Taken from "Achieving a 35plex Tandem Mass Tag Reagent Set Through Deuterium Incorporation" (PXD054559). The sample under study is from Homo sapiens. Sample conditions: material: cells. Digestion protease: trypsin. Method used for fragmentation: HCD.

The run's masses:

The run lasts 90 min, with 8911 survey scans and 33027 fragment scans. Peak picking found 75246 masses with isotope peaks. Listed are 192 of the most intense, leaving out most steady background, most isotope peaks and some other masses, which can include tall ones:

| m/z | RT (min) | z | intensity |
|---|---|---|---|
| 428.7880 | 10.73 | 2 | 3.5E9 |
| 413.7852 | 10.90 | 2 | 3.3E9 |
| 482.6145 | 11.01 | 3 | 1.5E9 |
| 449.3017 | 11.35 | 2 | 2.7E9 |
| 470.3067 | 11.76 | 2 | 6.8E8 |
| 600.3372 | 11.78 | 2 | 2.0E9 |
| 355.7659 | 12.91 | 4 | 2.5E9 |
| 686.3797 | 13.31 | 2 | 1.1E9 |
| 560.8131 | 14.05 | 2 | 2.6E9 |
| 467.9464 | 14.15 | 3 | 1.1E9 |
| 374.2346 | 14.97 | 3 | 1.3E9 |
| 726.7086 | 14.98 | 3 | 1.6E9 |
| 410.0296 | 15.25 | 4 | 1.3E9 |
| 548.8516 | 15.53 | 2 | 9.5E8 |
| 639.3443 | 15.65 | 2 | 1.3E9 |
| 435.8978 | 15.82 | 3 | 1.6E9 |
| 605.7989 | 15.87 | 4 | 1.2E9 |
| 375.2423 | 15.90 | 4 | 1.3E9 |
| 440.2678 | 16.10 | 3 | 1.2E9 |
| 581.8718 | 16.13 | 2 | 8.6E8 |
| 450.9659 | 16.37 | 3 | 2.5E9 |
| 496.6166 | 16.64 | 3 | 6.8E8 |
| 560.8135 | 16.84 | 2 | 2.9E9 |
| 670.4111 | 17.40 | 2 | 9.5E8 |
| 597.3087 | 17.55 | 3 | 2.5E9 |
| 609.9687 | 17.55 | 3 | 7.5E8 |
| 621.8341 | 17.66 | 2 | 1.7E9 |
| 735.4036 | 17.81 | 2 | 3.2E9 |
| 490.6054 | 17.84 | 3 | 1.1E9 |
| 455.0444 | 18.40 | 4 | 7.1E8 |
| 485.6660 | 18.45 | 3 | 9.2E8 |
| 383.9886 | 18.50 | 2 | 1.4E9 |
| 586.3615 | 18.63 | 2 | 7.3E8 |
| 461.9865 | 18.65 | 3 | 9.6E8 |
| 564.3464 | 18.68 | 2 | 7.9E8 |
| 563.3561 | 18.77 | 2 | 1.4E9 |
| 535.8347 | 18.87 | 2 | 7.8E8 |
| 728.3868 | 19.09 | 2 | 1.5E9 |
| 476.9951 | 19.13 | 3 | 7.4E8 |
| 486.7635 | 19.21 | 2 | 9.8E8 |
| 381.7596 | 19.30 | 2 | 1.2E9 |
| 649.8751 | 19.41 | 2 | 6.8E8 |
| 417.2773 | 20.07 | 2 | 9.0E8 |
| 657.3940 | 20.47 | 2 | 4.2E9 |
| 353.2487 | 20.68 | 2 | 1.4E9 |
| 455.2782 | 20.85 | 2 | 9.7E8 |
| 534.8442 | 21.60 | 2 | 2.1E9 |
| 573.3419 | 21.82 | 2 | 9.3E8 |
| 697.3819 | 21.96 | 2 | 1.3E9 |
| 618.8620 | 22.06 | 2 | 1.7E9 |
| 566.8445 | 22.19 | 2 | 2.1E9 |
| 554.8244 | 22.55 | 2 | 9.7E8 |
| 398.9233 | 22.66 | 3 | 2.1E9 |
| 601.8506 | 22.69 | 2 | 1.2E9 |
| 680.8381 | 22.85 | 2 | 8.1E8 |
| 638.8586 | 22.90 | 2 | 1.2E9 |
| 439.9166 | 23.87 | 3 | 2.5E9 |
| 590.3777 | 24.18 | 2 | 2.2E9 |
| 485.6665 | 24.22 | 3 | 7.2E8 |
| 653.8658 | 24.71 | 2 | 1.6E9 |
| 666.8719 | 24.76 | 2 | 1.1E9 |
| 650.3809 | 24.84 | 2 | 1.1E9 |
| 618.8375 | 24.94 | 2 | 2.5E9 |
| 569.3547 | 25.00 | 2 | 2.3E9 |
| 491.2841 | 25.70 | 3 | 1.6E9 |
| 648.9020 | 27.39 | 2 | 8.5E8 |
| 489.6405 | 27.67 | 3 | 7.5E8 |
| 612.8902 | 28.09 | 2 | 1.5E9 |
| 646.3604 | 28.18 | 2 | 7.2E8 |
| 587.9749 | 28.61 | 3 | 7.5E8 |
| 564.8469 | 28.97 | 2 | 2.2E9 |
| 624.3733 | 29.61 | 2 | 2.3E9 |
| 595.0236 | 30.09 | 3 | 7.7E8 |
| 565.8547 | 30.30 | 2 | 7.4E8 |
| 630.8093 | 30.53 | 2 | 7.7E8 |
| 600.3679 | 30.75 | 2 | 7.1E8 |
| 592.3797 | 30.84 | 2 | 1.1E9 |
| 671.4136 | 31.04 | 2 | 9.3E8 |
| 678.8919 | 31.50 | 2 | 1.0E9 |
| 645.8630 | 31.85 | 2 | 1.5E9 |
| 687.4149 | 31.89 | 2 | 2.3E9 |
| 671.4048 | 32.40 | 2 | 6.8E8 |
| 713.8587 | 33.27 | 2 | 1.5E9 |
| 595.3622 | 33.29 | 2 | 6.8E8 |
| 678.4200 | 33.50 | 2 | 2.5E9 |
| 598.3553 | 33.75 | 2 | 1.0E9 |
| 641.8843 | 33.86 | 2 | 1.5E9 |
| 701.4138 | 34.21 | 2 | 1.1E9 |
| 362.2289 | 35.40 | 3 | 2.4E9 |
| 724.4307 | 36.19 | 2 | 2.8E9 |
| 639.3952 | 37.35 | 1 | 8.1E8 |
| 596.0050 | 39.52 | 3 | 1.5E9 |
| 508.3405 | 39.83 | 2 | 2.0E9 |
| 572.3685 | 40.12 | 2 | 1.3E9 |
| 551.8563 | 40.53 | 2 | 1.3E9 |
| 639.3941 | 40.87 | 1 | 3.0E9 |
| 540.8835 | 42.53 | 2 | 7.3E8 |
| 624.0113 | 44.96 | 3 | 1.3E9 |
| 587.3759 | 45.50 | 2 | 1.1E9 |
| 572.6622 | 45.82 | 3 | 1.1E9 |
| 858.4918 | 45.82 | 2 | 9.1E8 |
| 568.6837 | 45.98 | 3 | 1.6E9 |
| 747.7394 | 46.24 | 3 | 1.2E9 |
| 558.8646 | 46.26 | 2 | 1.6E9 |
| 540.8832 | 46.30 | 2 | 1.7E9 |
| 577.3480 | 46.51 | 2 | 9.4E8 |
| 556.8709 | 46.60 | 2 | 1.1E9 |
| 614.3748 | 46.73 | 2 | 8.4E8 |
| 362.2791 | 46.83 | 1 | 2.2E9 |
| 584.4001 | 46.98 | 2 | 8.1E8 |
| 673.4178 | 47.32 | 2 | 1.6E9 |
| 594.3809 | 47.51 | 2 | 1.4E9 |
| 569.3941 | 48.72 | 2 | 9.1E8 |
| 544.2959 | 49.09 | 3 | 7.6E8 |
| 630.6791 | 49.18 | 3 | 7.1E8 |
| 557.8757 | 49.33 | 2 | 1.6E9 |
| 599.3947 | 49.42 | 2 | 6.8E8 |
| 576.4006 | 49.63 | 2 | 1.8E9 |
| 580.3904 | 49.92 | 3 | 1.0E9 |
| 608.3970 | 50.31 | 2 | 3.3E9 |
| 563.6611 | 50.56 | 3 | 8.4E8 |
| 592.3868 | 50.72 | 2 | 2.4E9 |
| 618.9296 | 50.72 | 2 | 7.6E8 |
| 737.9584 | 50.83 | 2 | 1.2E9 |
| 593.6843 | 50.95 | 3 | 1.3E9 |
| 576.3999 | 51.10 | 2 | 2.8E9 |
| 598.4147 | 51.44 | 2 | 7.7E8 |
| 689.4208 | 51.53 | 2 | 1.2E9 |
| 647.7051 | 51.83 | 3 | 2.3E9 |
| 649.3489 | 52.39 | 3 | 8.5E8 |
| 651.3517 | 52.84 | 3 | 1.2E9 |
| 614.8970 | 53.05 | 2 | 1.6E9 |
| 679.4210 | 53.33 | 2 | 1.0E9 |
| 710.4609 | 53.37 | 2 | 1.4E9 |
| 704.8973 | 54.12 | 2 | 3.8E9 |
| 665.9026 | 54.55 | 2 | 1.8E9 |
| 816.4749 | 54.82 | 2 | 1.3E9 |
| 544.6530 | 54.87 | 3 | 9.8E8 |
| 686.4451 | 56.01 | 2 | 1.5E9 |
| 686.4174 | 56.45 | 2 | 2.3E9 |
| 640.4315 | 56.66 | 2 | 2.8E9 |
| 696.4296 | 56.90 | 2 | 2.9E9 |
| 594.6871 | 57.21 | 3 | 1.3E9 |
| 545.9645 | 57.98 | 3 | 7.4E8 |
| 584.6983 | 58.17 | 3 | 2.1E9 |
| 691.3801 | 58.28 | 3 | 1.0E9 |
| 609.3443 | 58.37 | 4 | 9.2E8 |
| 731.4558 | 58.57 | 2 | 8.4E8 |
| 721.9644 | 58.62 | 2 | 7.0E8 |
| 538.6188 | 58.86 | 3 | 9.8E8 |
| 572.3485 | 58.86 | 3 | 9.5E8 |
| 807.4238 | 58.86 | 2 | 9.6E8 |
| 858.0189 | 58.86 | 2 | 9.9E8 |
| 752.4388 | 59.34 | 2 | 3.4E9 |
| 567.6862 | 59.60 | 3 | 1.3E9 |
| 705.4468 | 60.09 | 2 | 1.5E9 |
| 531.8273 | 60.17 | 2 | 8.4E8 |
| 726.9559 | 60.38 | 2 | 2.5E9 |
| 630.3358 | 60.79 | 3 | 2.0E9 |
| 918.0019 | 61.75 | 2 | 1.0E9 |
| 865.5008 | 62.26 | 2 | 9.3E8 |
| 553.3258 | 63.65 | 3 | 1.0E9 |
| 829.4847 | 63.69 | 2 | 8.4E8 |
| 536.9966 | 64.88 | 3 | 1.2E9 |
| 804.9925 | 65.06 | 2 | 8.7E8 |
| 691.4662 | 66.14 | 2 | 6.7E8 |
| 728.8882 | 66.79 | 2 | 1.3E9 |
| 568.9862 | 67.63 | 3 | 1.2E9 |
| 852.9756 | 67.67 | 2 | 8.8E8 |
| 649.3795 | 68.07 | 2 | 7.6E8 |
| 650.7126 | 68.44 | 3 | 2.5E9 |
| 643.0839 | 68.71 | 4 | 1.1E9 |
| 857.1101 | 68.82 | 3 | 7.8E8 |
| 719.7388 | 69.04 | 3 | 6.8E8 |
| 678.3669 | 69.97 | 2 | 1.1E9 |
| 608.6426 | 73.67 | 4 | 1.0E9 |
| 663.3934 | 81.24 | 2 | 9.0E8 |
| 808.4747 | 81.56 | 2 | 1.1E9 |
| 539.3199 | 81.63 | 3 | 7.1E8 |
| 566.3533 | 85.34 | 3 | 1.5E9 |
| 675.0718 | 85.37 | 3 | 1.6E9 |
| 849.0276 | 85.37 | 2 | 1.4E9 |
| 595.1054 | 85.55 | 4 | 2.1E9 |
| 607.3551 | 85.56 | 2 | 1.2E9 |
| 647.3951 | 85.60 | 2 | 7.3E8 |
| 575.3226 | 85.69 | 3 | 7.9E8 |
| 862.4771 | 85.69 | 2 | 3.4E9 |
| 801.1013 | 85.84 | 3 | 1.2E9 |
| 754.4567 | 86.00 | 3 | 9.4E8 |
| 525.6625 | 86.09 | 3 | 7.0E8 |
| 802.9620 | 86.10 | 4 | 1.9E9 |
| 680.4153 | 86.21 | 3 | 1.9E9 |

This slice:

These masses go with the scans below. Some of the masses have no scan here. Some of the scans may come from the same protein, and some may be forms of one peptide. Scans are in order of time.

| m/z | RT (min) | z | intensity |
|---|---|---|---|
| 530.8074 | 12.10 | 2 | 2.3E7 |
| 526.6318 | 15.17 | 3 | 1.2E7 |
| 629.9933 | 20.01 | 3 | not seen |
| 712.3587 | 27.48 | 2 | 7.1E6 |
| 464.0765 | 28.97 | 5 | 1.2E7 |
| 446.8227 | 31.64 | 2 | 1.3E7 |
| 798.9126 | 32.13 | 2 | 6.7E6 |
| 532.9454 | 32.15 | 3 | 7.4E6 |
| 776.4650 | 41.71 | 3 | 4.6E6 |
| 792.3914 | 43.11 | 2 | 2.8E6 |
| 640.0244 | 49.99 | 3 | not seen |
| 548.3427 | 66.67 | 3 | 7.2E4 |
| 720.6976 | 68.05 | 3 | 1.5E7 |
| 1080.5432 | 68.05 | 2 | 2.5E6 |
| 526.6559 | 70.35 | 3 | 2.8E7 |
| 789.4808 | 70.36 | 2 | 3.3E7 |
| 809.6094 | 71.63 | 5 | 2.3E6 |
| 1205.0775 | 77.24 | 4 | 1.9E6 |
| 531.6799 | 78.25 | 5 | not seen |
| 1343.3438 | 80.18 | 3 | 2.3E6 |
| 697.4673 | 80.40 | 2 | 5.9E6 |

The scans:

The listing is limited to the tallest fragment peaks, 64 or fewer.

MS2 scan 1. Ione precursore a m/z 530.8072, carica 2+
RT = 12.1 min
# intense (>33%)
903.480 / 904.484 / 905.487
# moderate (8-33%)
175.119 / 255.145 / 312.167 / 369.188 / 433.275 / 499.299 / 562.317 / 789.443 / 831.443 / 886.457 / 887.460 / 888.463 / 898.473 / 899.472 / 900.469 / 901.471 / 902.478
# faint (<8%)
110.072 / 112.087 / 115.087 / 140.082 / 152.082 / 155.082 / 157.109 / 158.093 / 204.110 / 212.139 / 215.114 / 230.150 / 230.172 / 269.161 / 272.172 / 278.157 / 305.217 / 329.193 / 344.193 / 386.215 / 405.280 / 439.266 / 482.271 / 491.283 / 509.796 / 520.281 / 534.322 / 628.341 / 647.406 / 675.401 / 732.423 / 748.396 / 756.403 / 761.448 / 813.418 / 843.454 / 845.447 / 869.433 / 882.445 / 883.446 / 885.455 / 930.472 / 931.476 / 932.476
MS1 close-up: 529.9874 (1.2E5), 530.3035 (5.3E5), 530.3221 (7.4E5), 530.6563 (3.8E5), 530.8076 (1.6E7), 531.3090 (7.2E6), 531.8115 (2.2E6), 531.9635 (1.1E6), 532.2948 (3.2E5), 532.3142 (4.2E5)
Annotated peaks:
* 112.087 = imm(R-NH3)
* 157.109 = y1-H2O
* 158.093 = y1-NH3
* 175.119 = y1
* 255.145 = y2-NH3
* 272.172 = y2
* 305.217 = intact tag
* 312.167 = y3-NH3
* 329.193 = y3
* 369.188 = y4-NH3
* 386.215 = y4
* 405.280 = a1
* 433.275 = b1
* 482.271 = y5-NH3
* 499.299 = y5
* 534.322 = a2
* 562.317 = b2
* 628.341 = y6
* 647.406 = a3
* 675.401 = b3
* 732.423 = b4
* 761.448 = a5
* 789.443 = b5
Top hit: (+304.21)-QEIGGPR
Estimated confidence: 0.99

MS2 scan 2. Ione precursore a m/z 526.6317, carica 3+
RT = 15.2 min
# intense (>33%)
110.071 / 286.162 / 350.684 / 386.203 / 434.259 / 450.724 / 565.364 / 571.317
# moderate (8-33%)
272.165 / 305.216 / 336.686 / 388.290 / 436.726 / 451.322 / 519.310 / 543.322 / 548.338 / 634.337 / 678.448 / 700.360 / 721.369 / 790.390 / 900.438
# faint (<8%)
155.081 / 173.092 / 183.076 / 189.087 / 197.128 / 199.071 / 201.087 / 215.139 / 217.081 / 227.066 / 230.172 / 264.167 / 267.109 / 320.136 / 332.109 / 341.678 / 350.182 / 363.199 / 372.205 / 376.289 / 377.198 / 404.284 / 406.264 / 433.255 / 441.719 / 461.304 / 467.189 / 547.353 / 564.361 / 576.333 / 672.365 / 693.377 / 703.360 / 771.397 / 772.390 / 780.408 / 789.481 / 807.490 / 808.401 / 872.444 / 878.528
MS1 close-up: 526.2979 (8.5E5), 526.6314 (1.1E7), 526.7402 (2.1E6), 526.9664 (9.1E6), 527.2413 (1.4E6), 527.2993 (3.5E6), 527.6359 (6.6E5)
Annotated peaks:
* 110.071 = imm(H)
* 173.092 = internal-EA-CO
* 183.076 = internal-EA-H2O
* 201.087 = internal-EA
* 267.109 = internal-HE
* 286.162 = b2²⁺
* 305.216 = intact tag
* 341.678 = b3-H2O²⁺
* 350.684 = b3²⁺
* 377.198 = b4-H2O²⁺
* 386.203 = b4²⁺
* 406.264 = a1
* 434.259 = b1
* 441.719 = b5-H2O²⁺
* 450.724 = b5²⁺
* 451.322 = y1
* 467.189 = internal-HEAE
* 543.322 = a2
* 547.353 = y2-H2O
* 548.338 = y2-NH3
* 565.364 = y2
* 571.317 = b2
* 672.365 = a3
* 678.448 = y3
* 700.360 = b3
* 771.397 = b4
* 789.481 = y4-H2O
* 807.490 = y4
* 872.444 = a5
* 878.528 = y5
* 900.438 = b5
Top hit: (+304.21)-EHEAEINK(+304.21)
Estimated confidence: 0.99

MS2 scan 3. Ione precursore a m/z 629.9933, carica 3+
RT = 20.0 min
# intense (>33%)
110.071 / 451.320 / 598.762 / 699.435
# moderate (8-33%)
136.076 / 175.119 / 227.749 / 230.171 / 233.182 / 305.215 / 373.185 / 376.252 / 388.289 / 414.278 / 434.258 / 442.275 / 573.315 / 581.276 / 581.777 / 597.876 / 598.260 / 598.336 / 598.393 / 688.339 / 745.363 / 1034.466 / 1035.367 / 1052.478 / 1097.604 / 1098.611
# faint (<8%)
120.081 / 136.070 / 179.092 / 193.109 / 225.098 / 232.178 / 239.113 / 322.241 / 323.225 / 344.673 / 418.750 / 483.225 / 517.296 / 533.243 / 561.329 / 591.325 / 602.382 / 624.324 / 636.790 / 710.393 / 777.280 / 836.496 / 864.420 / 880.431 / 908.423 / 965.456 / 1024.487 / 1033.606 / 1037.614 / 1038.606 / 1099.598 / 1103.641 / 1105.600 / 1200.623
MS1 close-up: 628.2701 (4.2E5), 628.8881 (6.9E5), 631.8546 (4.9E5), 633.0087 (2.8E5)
Annotated peaks:
* 110.071 = imm(H)
* 120.081 = imm(F)
* 136.076 = imm(Y)
* 225.098 = internal-SH
* 239.113 = internal-HT
* 305.215 = intact tag
* 344.673 = b3²⁺
* 373.185 = b4²⁺
* 414.278 = a1
* 418.750 = y4²⁺
* 442.275 = b1
* 451.320 = y1
* 483.225 = b6²⁺
* 573.315 = b2
* 598.393 = y2
* 624.324 = precursor-NH3³⁺
* 636.790 = b9-H2O²⁺
* 688.339 = b3
* 699.435 = y3
* 745.363 = b4
* 836.496 = y4
* 880.431 = a5
* 908.423 = b5
* 965.456 = b6
* 1024.487 = a7
* 1034.466 = b7-H2O
* 1052.478 = b7
* 1200.623 = y8
Top hit: (+304.21)-HMN(+0.98)GYGSHTFK(+304.21)
Estimated confidence: 0.99

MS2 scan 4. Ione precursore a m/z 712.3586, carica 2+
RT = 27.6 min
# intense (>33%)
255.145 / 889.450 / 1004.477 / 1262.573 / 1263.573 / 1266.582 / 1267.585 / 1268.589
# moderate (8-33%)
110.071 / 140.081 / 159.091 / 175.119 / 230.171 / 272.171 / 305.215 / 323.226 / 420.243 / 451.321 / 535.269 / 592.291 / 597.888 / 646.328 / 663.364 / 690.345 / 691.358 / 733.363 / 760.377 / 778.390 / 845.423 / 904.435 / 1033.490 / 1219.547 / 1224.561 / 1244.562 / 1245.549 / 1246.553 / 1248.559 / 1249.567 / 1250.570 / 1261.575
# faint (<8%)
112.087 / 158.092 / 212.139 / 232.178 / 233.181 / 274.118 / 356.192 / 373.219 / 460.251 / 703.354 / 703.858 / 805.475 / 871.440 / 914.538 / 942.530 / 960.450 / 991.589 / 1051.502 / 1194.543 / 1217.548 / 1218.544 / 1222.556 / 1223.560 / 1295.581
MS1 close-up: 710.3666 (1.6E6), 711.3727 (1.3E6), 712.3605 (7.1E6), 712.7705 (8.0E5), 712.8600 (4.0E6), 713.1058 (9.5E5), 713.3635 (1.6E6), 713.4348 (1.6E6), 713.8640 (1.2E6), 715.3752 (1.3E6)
Annotated peaks:
* 112.087 = imm(R-NH3)
* 158.092 = y1-NH3
* 159.091 = imm(W)
* 175.119 = y1
* 255.145 = y2-NH3
* 272.171 = y2
* 305.215 = intact tag
* 356.192 = y3-NH3
* 373.219 = y3
* 420.243 = b1
* 460.251 = y4
* 535.269 = b2
* 592.291 = b3
* 646.328 = y5
* 663.364 = a4
* 691.358 = b4
* 703.354 = precursor-H2O²⁺
* 703.858 = precursor-H2O²⁺ 13C
* 733.363 = y6
* 760.377 = b5-H2O
* 778.390 = b5
* 871.440 = y8-H2O
* 889.450 = y8
* 1004.477 = y9
* 1033.490 = b7-H2O
* 1051.502 = b7
Top hit: (+304.21)-DDGVSWSTPR
Estimated confidence: 0.99

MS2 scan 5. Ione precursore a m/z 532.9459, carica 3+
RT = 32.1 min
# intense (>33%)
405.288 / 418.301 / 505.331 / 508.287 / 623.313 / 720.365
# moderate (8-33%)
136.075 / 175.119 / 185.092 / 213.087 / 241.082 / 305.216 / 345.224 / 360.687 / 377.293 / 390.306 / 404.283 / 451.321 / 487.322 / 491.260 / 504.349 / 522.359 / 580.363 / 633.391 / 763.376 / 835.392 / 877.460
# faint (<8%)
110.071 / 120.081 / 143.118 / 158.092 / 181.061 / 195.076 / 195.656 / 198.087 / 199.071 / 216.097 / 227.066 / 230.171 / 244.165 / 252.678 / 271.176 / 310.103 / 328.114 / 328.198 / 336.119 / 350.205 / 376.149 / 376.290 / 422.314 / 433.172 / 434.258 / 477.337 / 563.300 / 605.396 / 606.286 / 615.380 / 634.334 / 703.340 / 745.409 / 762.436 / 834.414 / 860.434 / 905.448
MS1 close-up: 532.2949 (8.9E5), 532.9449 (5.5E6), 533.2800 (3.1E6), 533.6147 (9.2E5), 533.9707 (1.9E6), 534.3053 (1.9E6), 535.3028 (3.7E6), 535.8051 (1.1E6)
Annotated peaks:
* 136.075 = imm(Y)
* 158.092 = y1-NH3
* 175.119 = y1
* 185.092 = internal-DP-CO
* 198.087 = internal-SQ-H2O
* 213.087 = internal-DP
* 216.097 = internal-SQ
* 271.176 = y2-NH3
* 305.216 = intact tag
* 328.114 = internal-DPD
* 328.198 = y3-NH3
* 336.119 = internal-DYG
* 345.224 = y3
* 360.687 = y6²⁺
* 376.149 = internal-PDY
* 390.306 = a1
* 418.301 = b1
* 433.172 = internal-PDYG
* 477.337 = a2
* 487.322 = b2-H2O
* 491.260 = y4-NH3
* 505.331 = b2
* 508.287 = y4
* 605.396 = a3
* 606.286 = y5-NH3
* 615.380 = b3-H2O
* 623.313 = y5
* 633.391 = b3
* 703.340 = y6-NH3
* 720.365 = y6
* 745.409 = b4-NH3
* 762.436 = b4
* 835.392 = y7
* 860.434 = b5-NH3
* 877.460 = b5
Top hit: (+304.21)-LSQEDPDYGIR
Estimated confidence: 0.99

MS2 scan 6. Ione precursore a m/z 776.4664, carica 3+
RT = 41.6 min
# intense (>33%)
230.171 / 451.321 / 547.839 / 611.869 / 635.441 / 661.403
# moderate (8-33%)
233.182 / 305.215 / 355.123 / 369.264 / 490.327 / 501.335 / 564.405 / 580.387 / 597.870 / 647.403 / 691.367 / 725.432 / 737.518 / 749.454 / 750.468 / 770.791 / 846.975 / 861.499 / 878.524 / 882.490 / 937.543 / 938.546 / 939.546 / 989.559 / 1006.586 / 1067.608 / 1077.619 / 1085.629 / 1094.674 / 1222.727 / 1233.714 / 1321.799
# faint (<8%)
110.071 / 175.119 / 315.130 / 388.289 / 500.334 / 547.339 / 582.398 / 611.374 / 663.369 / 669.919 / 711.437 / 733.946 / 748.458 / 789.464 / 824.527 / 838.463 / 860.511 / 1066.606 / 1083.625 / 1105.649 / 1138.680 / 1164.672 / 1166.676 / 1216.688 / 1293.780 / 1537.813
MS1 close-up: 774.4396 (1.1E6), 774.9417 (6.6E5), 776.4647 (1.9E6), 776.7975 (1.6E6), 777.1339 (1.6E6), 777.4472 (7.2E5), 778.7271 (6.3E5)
Annotated peaks:
* 305.215 = intact tag
* 315.130 = internal-QDA
* 369.264 = b1²⁺
* 451.321 = y1
* 490.327 = b3²⁺
* 547.839 = b4²⁺
* 564.405 = y2
* 611.869 = b5²⁺
* 635.441 = y3
* 661.403 = b6²⁺
* 725.432 = b7²⁺
* 737.518 = b1
* 750.468 = y4
* 770.791 = precursor-NH3³⁺
* 789.464 = b8²⁺
* 838.463 = b9-NH3²⁺
* 846.975 = b9²⁺
* 860.511 = y5-H2O
* 861.499 = y5-NH3
* 878.524 = y5
* 882.490 = b10²⁺
* 989.559 = y6-NH3
* 1006.586 = y6
* 1094.674 = b4
* 1105.649 = y7
* 1216.688 = y8-NH3
* 1222.727 = b5
* 1233.714 = y8
* 1321.799 = b6
Top hit: (+304.21)-K(+304.21)LEDQVQQDAIK(+304.21)
Estimated confidence: 0.99

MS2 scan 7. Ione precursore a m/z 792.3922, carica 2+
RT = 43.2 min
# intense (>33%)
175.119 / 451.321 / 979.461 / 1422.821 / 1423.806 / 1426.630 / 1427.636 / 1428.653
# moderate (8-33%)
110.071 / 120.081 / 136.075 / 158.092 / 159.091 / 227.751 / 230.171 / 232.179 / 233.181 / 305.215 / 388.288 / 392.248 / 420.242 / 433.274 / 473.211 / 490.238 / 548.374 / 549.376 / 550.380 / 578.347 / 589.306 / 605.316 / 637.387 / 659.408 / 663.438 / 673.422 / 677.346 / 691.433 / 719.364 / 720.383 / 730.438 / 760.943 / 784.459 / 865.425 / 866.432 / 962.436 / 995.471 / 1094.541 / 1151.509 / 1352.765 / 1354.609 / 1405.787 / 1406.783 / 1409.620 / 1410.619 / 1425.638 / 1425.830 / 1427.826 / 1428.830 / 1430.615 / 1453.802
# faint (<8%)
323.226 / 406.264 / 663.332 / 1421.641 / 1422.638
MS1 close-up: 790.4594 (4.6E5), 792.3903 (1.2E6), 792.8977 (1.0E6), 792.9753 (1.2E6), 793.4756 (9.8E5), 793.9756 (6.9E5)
Annotated peaks:
* 120.081 = imm(F)
* 158.092 = y1-NH3
* 159.091 = imm(W)
* 175.119 = y1
* 305.215 = intact tag
* 433.274 = b1
* 473.211 = y3-NH3
* 490.238 = y3
* 589.306 = y4
* 605.316 = b3
* 719.364 = b4
* 865.425 = y6
* 866.432 = b5
* 962.436 = y7-NH3
* 979.461 = y7
* 995.471 = b6
* 1094.541 = b7
* 1151.509 = y9
Top hit: (+304.21)-QGDNFEVWER
Estimated confidence: 0.99

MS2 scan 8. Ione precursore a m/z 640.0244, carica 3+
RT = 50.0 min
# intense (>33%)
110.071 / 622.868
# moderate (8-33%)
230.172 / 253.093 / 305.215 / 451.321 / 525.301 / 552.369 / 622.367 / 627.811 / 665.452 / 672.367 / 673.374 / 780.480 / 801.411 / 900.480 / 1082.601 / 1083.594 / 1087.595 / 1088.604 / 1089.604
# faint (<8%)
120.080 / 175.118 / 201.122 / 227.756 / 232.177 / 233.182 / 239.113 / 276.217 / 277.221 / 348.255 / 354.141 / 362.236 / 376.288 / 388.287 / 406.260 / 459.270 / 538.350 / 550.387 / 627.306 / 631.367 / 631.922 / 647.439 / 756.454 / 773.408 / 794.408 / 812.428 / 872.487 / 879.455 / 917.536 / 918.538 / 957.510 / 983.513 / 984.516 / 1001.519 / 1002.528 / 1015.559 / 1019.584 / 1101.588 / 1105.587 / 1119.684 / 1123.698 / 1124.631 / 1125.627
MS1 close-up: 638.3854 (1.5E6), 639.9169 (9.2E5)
Annotated peaks:
* 110.071 = imm(H)
* 120.080 = imm(F)
* 305.215 = intact tag
* 354.141 = internal-THD
* 362.236 = b1
* 451.321 = y1
* 459.270 = y5²⁺
* 525.301 = b2
* 552.369 = y2
* 627.306 = b8²⁺
* 647.439 = y3-H2O
* 665.452 = y3
* 672.367 = b3
* 780.480 = y4
* 801.411 = b4
* 872.487 = a5
* 900.480 = b5
* 917.536 = y5
* 918.538 = y5 13C
* 983.513 = b6-H2O
* 1001.519 = b6
Top hit: (+304.21)-GYFEVTHDITK(+304.21)
Estimated confidence: 0.99

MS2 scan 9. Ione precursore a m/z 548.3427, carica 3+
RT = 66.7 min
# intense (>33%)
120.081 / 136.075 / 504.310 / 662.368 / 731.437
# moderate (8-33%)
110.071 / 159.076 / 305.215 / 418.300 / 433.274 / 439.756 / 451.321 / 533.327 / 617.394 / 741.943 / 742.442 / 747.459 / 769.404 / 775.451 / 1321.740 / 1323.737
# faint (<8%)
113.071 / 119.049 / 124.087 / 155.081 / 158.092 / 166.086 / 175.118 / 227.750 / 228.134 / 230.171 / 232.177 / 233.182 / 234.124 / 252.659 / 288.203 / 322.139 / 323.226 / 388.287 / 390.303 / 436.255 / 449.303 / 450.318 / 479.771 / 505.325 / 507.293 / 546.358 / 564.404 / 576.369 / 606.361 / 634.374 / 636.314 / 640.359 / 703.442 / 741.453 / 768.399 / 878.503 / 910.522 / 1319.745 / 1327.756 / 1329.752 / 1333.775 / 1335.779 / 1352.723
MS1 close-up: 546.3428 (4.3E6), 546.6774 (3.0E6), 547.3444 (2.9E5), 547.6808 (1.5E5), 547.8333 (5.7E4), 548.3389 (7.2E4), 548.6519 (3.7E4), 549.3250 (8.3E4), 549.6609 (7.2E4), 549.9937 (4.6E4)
Annotated peaks:
* 158.092 = y1-NH3
* 175.118 = y1
* 288.203 = y2
* 305.215 = intact tag
* 433.274 = b1
* 504.310 = b2
* 617.394 = b3
* 703.442 = a4
* 731.437 = b4
Top hit: (+304.21)-QALNRLRAQLR
Estimated confidence: 0.80

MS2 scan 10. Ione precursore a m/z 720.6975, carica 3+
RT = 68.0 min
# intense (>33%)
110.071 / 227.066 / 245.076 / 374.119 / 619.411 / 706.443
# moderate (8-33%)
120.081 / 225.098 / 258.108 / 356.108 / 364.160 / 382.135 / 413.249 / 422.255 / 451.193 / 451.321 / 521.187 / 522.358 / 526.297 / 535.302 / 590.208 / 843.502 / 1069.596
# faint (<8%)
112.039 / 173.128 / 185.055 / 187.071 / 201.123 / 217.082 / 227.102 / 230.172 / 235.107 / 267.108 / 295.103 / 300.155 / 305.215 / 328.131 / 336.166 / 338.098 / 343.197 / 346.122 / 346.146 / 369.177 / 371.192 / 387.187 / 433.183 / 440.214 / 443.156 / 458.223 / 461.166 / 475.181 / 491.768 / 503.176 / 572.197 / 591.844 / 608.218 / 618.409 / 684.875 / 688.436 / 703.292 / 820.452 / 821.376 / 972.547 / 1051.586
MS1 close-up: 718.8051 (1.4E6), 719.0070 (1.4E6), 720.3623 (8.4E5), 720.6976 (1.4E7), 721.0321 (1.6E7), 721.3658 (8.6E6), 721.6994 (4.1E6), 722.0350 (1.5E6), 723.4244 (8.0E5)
Annotated peaks:
* 110.071 = imm(H)
* 120.081 = imm(F)
* 173.128 = internal-SL-CO
* 187.071 = internal-AD
* 201.123 = internal-SL
* 217.082 = a2
* 225.098 = internal-HS
* 227.066 = b2-H2O
* 227.102 = internal-PE
* 235.107 = internal-FS
* 245.076 = b2
* 258.108 = internal-ADA
* 267.108 = internal-EH
* 300.155 = internal-LAD
* 305.215 = intact tag
* 346.122 = a3
* 356.108 = b3-H2O
* 364.160 = internal-PEH
* 371.192 = internal-LADA
* 374.119 = b3
* 387.187 = internal-SLAD
* 413.249 = y5-H2O²⁺
* 422.255 = y5²⁺
* 451.193 = internal-PEHS
* 451.321 = y1
* 503.176 = b4-H2O
* 521.187 = b4
* 522.358 = y2
* 526.297 = y7-H2O²⁺
* 535.302 = y7²⁺
* 590.208 = b5-H2O
* 591.844 = y8²⁺
* 608.218 = b5
* 619.411 = y3
* 684.875 = y10²⁺
* 688.436 = y4-H2O
* 703.292 = b6-H2O
* 706.443 = y4
* 820.452 = y13²⁺
* 843.502 = y5
* 972.547 = y6
* 1051.586 = y7-H2O
* 1069.596 = y7
Top hit: (+42.01)-SDEFSLADALPEHSPAK(+304.21)
Estimated confidence: 0.99

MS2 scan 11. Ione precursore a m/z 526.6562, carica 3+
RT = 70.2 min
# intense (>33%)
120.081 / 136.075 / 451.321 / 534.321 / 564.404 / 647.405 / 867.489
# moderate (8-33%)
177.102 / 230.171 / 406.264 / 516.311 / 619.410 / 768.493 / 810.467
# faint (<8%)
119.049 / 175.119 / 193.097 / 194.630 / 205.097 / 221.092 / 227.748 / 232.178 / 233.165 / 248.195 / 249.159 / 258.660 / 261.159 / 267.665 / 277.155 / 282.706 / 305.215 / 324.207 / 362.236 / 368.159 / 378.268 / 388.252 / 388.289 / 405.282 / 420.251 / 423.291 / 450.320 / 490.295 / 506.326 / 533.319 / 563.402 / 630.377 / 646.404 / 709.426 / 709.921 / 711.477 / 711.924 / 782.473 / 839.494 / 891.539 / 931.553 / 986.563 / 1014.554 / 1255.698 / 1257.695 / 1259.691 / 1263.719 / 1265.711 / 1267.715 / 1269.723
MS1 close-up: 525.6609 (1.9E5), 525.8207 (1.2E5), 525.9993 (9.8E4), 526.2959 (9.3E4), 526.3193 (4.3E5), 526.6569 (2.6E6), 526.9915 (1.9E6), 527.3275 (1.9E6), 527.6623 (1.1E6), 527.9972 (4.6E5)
Annotated peaks:
* 120.081 = imm(F)
* 136.075 = imm(Y)
* 177.102 = internal-GF-CO
* 193.097 = internal-YG-CO
* 205.097 = internal-GF
* 221.092 = internal-YG
* 233.165 = internal-FL-CO
* 249.159 = internal-LY-CO
* 261.159 = internal-FL
* 277.155 = internal-LY
* 282.706 = y2²⁺
* 305.215 = intact tag
* 368.159 = internal-YGF
* 378.268 = a1
* 406.264 = b1
* 451.321 = y1
* 506.326 = a2
* 516.311 = b2-H2O
* 534.321 = b2
* 564.404 = y2
* 619.410 = a3
* 630.377 = b3-NH3
* 647.405 = b3
* 711.477 = y3
* 768.493 = y4
* 782.473 = a4
* 810.467 = b4
* 839.494 = a5
* 867.489 = b5
* 931.553 = y5
* 986.563 = a6
* 1014.554 = b6
Top hit: (+304.21)-TQLYGFLK(+304.21)
Estimated confidence: 0.99

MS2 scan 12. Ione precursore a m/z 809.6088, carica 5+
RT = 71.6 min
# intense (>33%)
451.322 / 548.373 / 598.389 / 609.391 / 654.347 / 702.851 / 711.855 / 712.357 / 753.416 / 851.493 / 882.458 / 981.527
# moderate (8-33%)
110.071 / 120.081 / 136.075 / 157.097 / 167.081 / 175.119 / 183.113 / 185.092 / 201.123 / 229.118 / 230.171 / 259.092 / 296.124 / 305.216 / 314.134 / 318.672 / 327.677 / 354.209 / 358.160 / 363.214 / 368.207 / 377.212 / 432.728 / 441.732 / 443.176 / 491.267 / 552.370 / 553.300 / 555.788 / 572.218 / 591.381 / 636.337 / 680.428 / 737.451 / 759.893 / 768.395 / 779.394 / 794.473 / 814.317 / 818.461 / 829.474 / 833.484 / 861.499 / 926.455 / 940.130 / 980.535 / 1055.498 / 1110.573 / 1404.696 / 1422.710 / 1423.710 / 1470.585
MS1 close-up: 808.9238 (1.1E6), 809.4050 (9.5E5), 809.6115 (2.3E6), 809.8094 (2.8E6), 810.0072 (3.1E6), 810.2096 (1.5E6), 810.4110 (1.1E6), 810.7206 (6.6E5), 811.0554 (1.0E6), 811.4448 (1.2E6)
Annotated peaks:
* 157.097 = internal-PS-CO
* 167.081 = internal-PS-H2O
* 183.113 = internal-TV-H2O
* 185.092 = internal-PS
* 201.123 = internal-TV
* 229.118 = internal-VE
* 259.092 = internal-EE
* 296.124 = internal-PSE-H2O
* 305.216 = intact tag
* 314.134 = internal-PSE
* 358.160 = internal-EVE
* 443.176 = internal-PSEE
* 451.322 = y1
* 552.370 = y2
* 553.300 = b2
* 572.218 = internal-PSEEE
* 591.381 = y3-H2O
* 609.391 = y3
* 636.337 = b3-H2O
* 654.347 = b3
* 680.428 = y4
* 702.851 = y12-H2O²⁺
* 711.855 = y12²⁺
* 712.357 = y12²⁺ 13C
* 737.451 = y5
* 753.416 = b4
* 759.893 = y13-NH3²⁺
* 768.395 = y13²⁺
* 794.473 = y6
* 818.461 = b5-CH4SO
* 833.484 = y7-H2O
* 851.493 = y7
* 882.458 = b5
* 980.535 = y8
* 981.527 = b6
* 1110.573 = b7
* 1404.696 = y12-H2O
* 1422.710 = y12
* 1423.710 = y12 13C
Top hit: (+304.21)-TM(+15.99)TVEVEGSTVNDQQLEEVVLPSEEEGGGAGTK(+304.21)
Estimated confidence: 0.99

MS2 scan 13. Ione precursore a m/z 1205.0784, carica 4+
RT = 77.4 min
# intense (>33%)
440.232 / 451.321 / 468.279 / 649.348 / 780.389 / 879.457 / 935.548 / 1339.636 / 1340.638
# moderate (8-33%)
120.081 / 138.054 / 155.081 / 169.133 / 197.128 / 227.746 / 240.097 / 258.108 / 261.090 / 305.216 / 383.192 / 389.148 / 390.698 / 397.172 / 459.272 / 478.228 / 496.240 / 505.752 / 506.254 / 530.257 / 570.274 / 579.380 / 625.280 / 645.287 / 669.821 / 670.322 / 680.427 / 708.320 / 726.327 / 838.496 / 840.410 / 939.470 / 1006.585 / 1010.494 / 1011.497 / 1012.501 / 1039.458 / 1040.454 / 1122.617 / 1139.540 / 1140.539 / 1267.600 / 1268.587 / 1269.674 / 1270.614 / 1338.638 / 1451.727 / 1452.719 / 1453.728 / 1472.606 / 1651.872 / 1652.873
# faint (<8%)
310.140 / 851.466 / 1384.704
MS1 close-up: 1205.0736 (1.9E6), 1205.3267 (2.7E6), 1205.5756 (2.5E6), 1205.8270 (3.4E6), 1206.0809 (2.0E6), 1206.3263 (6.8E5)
Annotated peaks:
* 120.081 = imm(F)
* 155.081 = internal-PG
* 169.133 = internal-PV-CO
* 197.128 = internal-PV
* 240.097 = internal-QE-H2O
* 258.108 = internal-QE
* 261.090 = internal-EM
* 305.216 = intact tag
* 310.140 = internal-PPD
* 383.192 = internal-PVAD
* 389.148 = internal-QEM
* 397.172 = internal-PPDS
* 451.321 = y1
* 459.272 = y6-H2O²⁺
* 468.279 = y6²⁺
* 496.240 = internal-PPDSV
* 579.380 = y2
* 625.280 = internal-PPDSVE
* 645.287 = internal-PVADFD
* 649.348 = b3
* 680.427 = y3
* 780.389 = b4
* 838.496 = y5
* 851.466 = a5
* 879.457 = b5
* 935.548 = y6
* 1006.585 = y7
* 1010.494 = b6
* 1011.497 = b6 13C
* 1012.501 = b6 13C2
* 1139.540 = b7
* 1140.539 = b7 13C
* 1267.600 = b8
* 1338.638 = b9
* 1451.727 = b10
* 1452.719 = b10 13C
* 1453.728 = b10 13C2
Top hit: (+304.21)-SQEMVMEQAIPPDSVETPTDSETDGSTPVADFDAPGTTQK(+304.21)
Estimated confidence: 0.90

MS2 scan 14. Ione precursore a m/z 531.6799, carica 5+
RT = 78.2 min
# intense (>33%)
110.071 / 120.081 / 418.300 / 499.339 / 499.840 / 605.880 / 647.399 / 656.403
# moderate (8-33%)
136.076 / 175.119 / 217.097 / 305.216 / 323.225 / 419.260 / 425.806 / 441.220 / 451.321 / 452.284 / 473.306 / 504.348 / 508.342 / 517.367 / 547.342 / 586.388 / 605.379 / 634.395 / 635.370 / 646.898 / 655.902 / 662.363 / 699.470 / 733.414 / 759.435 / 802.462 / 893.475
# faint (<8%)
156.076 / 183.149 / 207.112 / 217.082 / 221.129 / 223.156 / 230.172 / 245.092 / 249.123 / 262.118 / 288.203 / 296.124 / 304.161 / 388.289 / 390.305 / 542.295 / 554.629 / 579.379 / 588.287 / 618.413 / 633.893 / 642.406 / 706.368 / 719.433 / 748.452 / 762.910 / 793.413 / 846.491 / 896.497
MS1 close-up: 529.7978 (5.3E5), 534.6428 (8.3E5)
Annotated peaks:
* 110.071 = imm(H)
* 120.081 = imm(F)
* 175.119 = y1
* 304.161 = y2
* 305.216 = intact tag
* 390.305 = a1
* 418.300 = b1
* 441.220 = y3
* 547.342 = b2
* 554.629 = y10³⁺
* 588.287 = y4
* 706.368 = y8²⁺
* 762.910 = y9²⁺
* 793.413 = b4
Top hit: (+304.21)-LEMDAQHIK(+304.21)DEFFHER selected as M+1
Estimated confidence: 0.98

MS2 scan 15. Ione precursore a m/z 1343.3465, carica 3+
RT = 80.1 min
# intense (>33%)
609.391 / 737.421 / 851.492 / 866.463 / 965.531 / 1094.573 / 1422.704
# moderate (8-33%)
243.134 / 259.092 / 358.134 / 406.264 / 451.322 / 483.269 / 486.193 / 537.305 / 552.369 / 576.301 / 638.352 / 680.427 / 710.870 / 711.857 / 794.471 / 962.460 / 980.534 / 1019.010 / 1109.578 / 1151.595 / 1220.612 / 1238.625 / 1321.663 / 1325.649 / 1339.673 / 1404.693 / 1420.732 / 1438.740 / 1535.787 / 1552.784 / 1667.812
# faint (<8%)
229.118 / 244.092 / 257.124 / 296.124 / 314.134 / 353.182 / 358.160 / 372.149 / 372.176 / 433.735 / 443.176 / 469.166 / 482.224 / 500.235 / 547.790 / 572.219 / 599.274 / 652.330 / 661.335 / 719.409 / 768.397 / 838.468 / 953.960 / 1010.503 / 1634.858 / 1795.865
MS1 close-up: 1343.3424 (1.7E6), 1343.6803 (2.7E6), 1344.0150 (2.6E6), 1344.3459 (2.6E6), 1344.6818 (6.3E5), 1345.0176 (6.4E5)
Relative to scan 12, the neutral mass is about 15.99 Da lighter. Shared peaks include that scan's y3, y4, y6, y7, y8, y12, y12²⁺ and y13²⁺. Shifted by that mass: scan 12's b2 to 537.305, b3 to 638.352, b4 to 737.421, b5 to 866.463, b6 to 965.531.
Annotated peaks:
* 229.118 = internal-VE
* 243.134 = internal-LE
* 244.092 = internal-DQ
* 257.124 = internal-QQ
* 259.092 = internal-EE
* 296.124 = internal-PSE-H2O
* 314.134 = internal-PSE
* 358.134 = internal-NDQ
* 358.160 = internal-EVE
* 372.149 = internal-DQQ
* 372.176 = internal-LEE
* 406.264 = b1
* 443.176 = internal-PSEE
* 451.322 = y1
* 486.193 = internal-NDQQ
* 500.235 = internal-QLEE
* 537.305 = b2
* 552.369 = y2
* 572.219 = internal-PSEEE
* 609.391 = y3
* 638.352 = b3
* 680.427 = y4
* 711.857 = y12²⁺
* 719.409 = b4-H2O
* 737.421 = b4
* 768.397 = y13²⁺
* 794.471 = y6
* 838.468 = a5
* 851.492 = y7
* 866.463 = b5
* 965.531 = b6
* 980.534 = y8
* 1094.573 = b7
* 1109.578 = y9
* 1151.595 = b8
* 1220.612 = b9-H2O
* 1238.625 = b9
* 1321.663 = b10-H2O
* 1325.649 = y11
* 1339.673 = b10
* 1404.693 = y12-H2O
* 1420.732 = b11-H2O
* 1422.704 = y12
* 1438.740 = b11
* 1535.787 = y13
* 1552.784 = b12
* 1634.858 = y14
* 1667.812 = b13
* 1795.865 = b14
Top hit: (+304.21)-TMTVEVEGSTVNDQQLEEVVLPSEEEGGGAGTK(+304.21)
Estimated confidence: 0.99

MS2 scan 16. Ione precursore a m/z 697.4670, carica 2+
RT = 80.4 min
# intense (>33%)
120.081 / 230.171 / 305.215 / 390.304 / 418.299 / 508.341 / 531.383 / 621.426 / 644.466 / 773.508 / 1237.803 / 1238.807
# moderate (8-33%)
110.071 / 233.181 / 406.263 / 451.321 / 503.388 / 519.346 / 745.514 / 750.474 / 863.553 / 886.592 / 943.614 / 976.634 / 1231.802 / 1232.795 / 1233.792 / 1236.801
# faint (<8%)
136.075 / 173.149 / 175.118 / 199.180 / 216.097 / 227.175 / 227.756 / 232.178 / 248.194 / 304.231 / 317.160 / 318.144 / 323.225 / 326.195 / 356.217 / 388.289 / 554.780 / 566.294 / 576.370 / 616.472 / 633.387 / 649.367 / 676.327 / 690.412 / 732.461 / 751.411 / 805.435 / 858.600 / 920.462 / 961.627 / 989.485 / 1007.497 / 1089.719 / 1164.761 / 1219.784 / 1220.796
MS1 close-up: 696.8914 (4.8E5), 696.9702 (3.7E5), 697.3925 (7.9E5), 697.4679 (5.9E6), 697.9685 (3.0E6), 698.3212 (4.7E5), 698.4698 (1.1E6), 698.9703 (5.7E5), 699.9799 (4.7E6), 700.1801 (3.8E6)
Annotated peaks:
* 199.180 = internal-IL-CO
* 227.175 = internal-IL
* 305.215 = intact tag
* 356.217 = internal-ILE
* 390.304 = a1
* 418.299 = b1
* 451.321 = y1
* 503.388 = a2
* 508.341 = y2
* 531.383 = b2
* 616.472 = a3
* 621.426 = y3
* 644.466 = b3
* 732.461 = y4-H2O
* 745.514 = a4
* 750.474 = y4
* 773.508 = b4
* 858.600 = a5
* 863.553 = y5
* 886.592 = b5
* 943.614 = b6
* 976.634 = y6
Top hit: (+304.21)-LILELGK(+304.21)
Estimated confidence: 0.99

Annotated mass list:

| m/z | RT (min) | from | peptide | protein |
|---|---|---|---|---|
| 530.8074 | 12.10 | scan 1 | (+304.21)-QEIGGPR | GLA |
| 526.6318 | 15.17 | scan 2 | (+304.21)-EHEAEINK(+304.21) | GCC2 |
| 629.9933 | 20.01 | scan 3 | (+304.21)-HMN(+0.98)GYGSHTFK(+304.21) | CAT |
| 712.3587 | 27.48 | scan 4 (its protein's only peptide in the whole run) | (+304.21)-DDGVSWSTPR | NEU1 (rests on one peptide) |
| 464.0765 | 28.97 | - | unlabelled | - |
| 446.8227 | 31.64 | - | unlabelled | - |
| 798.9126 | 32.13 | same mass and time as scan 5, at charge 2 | (+304.21)-LSQEDPDYGIR | CAT |
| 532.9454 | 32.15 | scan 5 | (+304.21)-LSQEDPDYGIR | CAT |
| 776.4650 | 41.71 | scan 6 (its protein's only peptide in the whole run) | (+304.21)-K(+304.21)LEDQVQQDAIK(+304.21) | CEP290 (rests on one peptide) |
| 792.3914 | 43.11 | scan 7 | (+304.21)-QGDNFEVWER | GLA |
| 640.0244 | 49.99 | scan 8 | (+304.21)-GYFEVTHDITK(+304.21) | CAT |
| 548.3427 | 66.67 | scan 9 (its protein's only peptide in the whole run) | (+304.21)-QALNRLRAQLR (uncertain) | C6orf62, if the peptide is right (rests on one peptide) |
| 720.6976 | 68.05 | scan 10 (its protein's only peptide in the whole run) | (+42.01)-SDEFSLADALPEHSPAK(+304.21) | MAPK1IP1L (rests on one peptide) |
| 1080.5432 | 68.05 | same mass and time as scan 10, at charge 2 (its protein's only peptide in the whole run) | (+42.01)-SDEFSLADALPEHSPAK(+304.21) | MAPK1IP1L (rests on one peptide) |
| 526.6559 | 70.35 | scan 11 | (+304.21)-TQLYGFLK(+304.21) | GCC2 |
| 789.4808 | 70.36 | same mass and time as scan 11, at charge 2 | (+304.21)-TQLYGFLK(+304.21) | GCC2 |
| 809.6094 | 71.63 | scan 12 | (+304.21)-TM(+15.99)TVEVEGSTVNDQQLEEVVLPSEEEGGGAGTK(+304.21) | AKAP12 |
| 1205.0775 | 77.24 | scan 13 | (+304.21)-SQEMVMEQAIPPDSVETPTDSETDGSTPVADFDAPGTTQK(+304.21) | AKAP12 |
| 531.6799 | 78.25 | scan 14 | (+304.21)-LEMDAQHIK(+304.21)DEFFHER selected as M+1 | GCC2 |
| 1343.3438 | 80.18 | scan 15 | (+304.21)-TMTVEVEGSTVNDQQLEEVVLPSEEEGGGAGTK(+304.21) | AKAP12 |
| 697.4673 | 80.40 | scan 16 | (+304.21)-LILELGK(+304.21) | GCC2 |

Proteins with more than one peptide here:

- Scans 1 and 7: 2 peptides of Alpha-galactosidase A (GLA, P06280). These scans cover residues 333-342 and 357-363 of its 429 residues.
- Scans 2, 11, 14 and 16: 4 peptides of GRIP and coiled-coil domain-containing protein 2 (GCC2, Q8IWJ2). These scans cover residues 265-272, 365-380, 623-629 and 757-764 of its 1684 residues.
- Scans 3, 5 and 8: 3 peptides of Catalase (CAT, P04040). These scans cover residues 83-93, 211-221 and 253-263 of its 527 residues.
- Scans 12, 13 and 15: 2 peptides of A-kinase anchor protein 12 (AKAP12, Q02952). These scans cover residues 1149-1188 and 1641-1673 of its 1782 residues.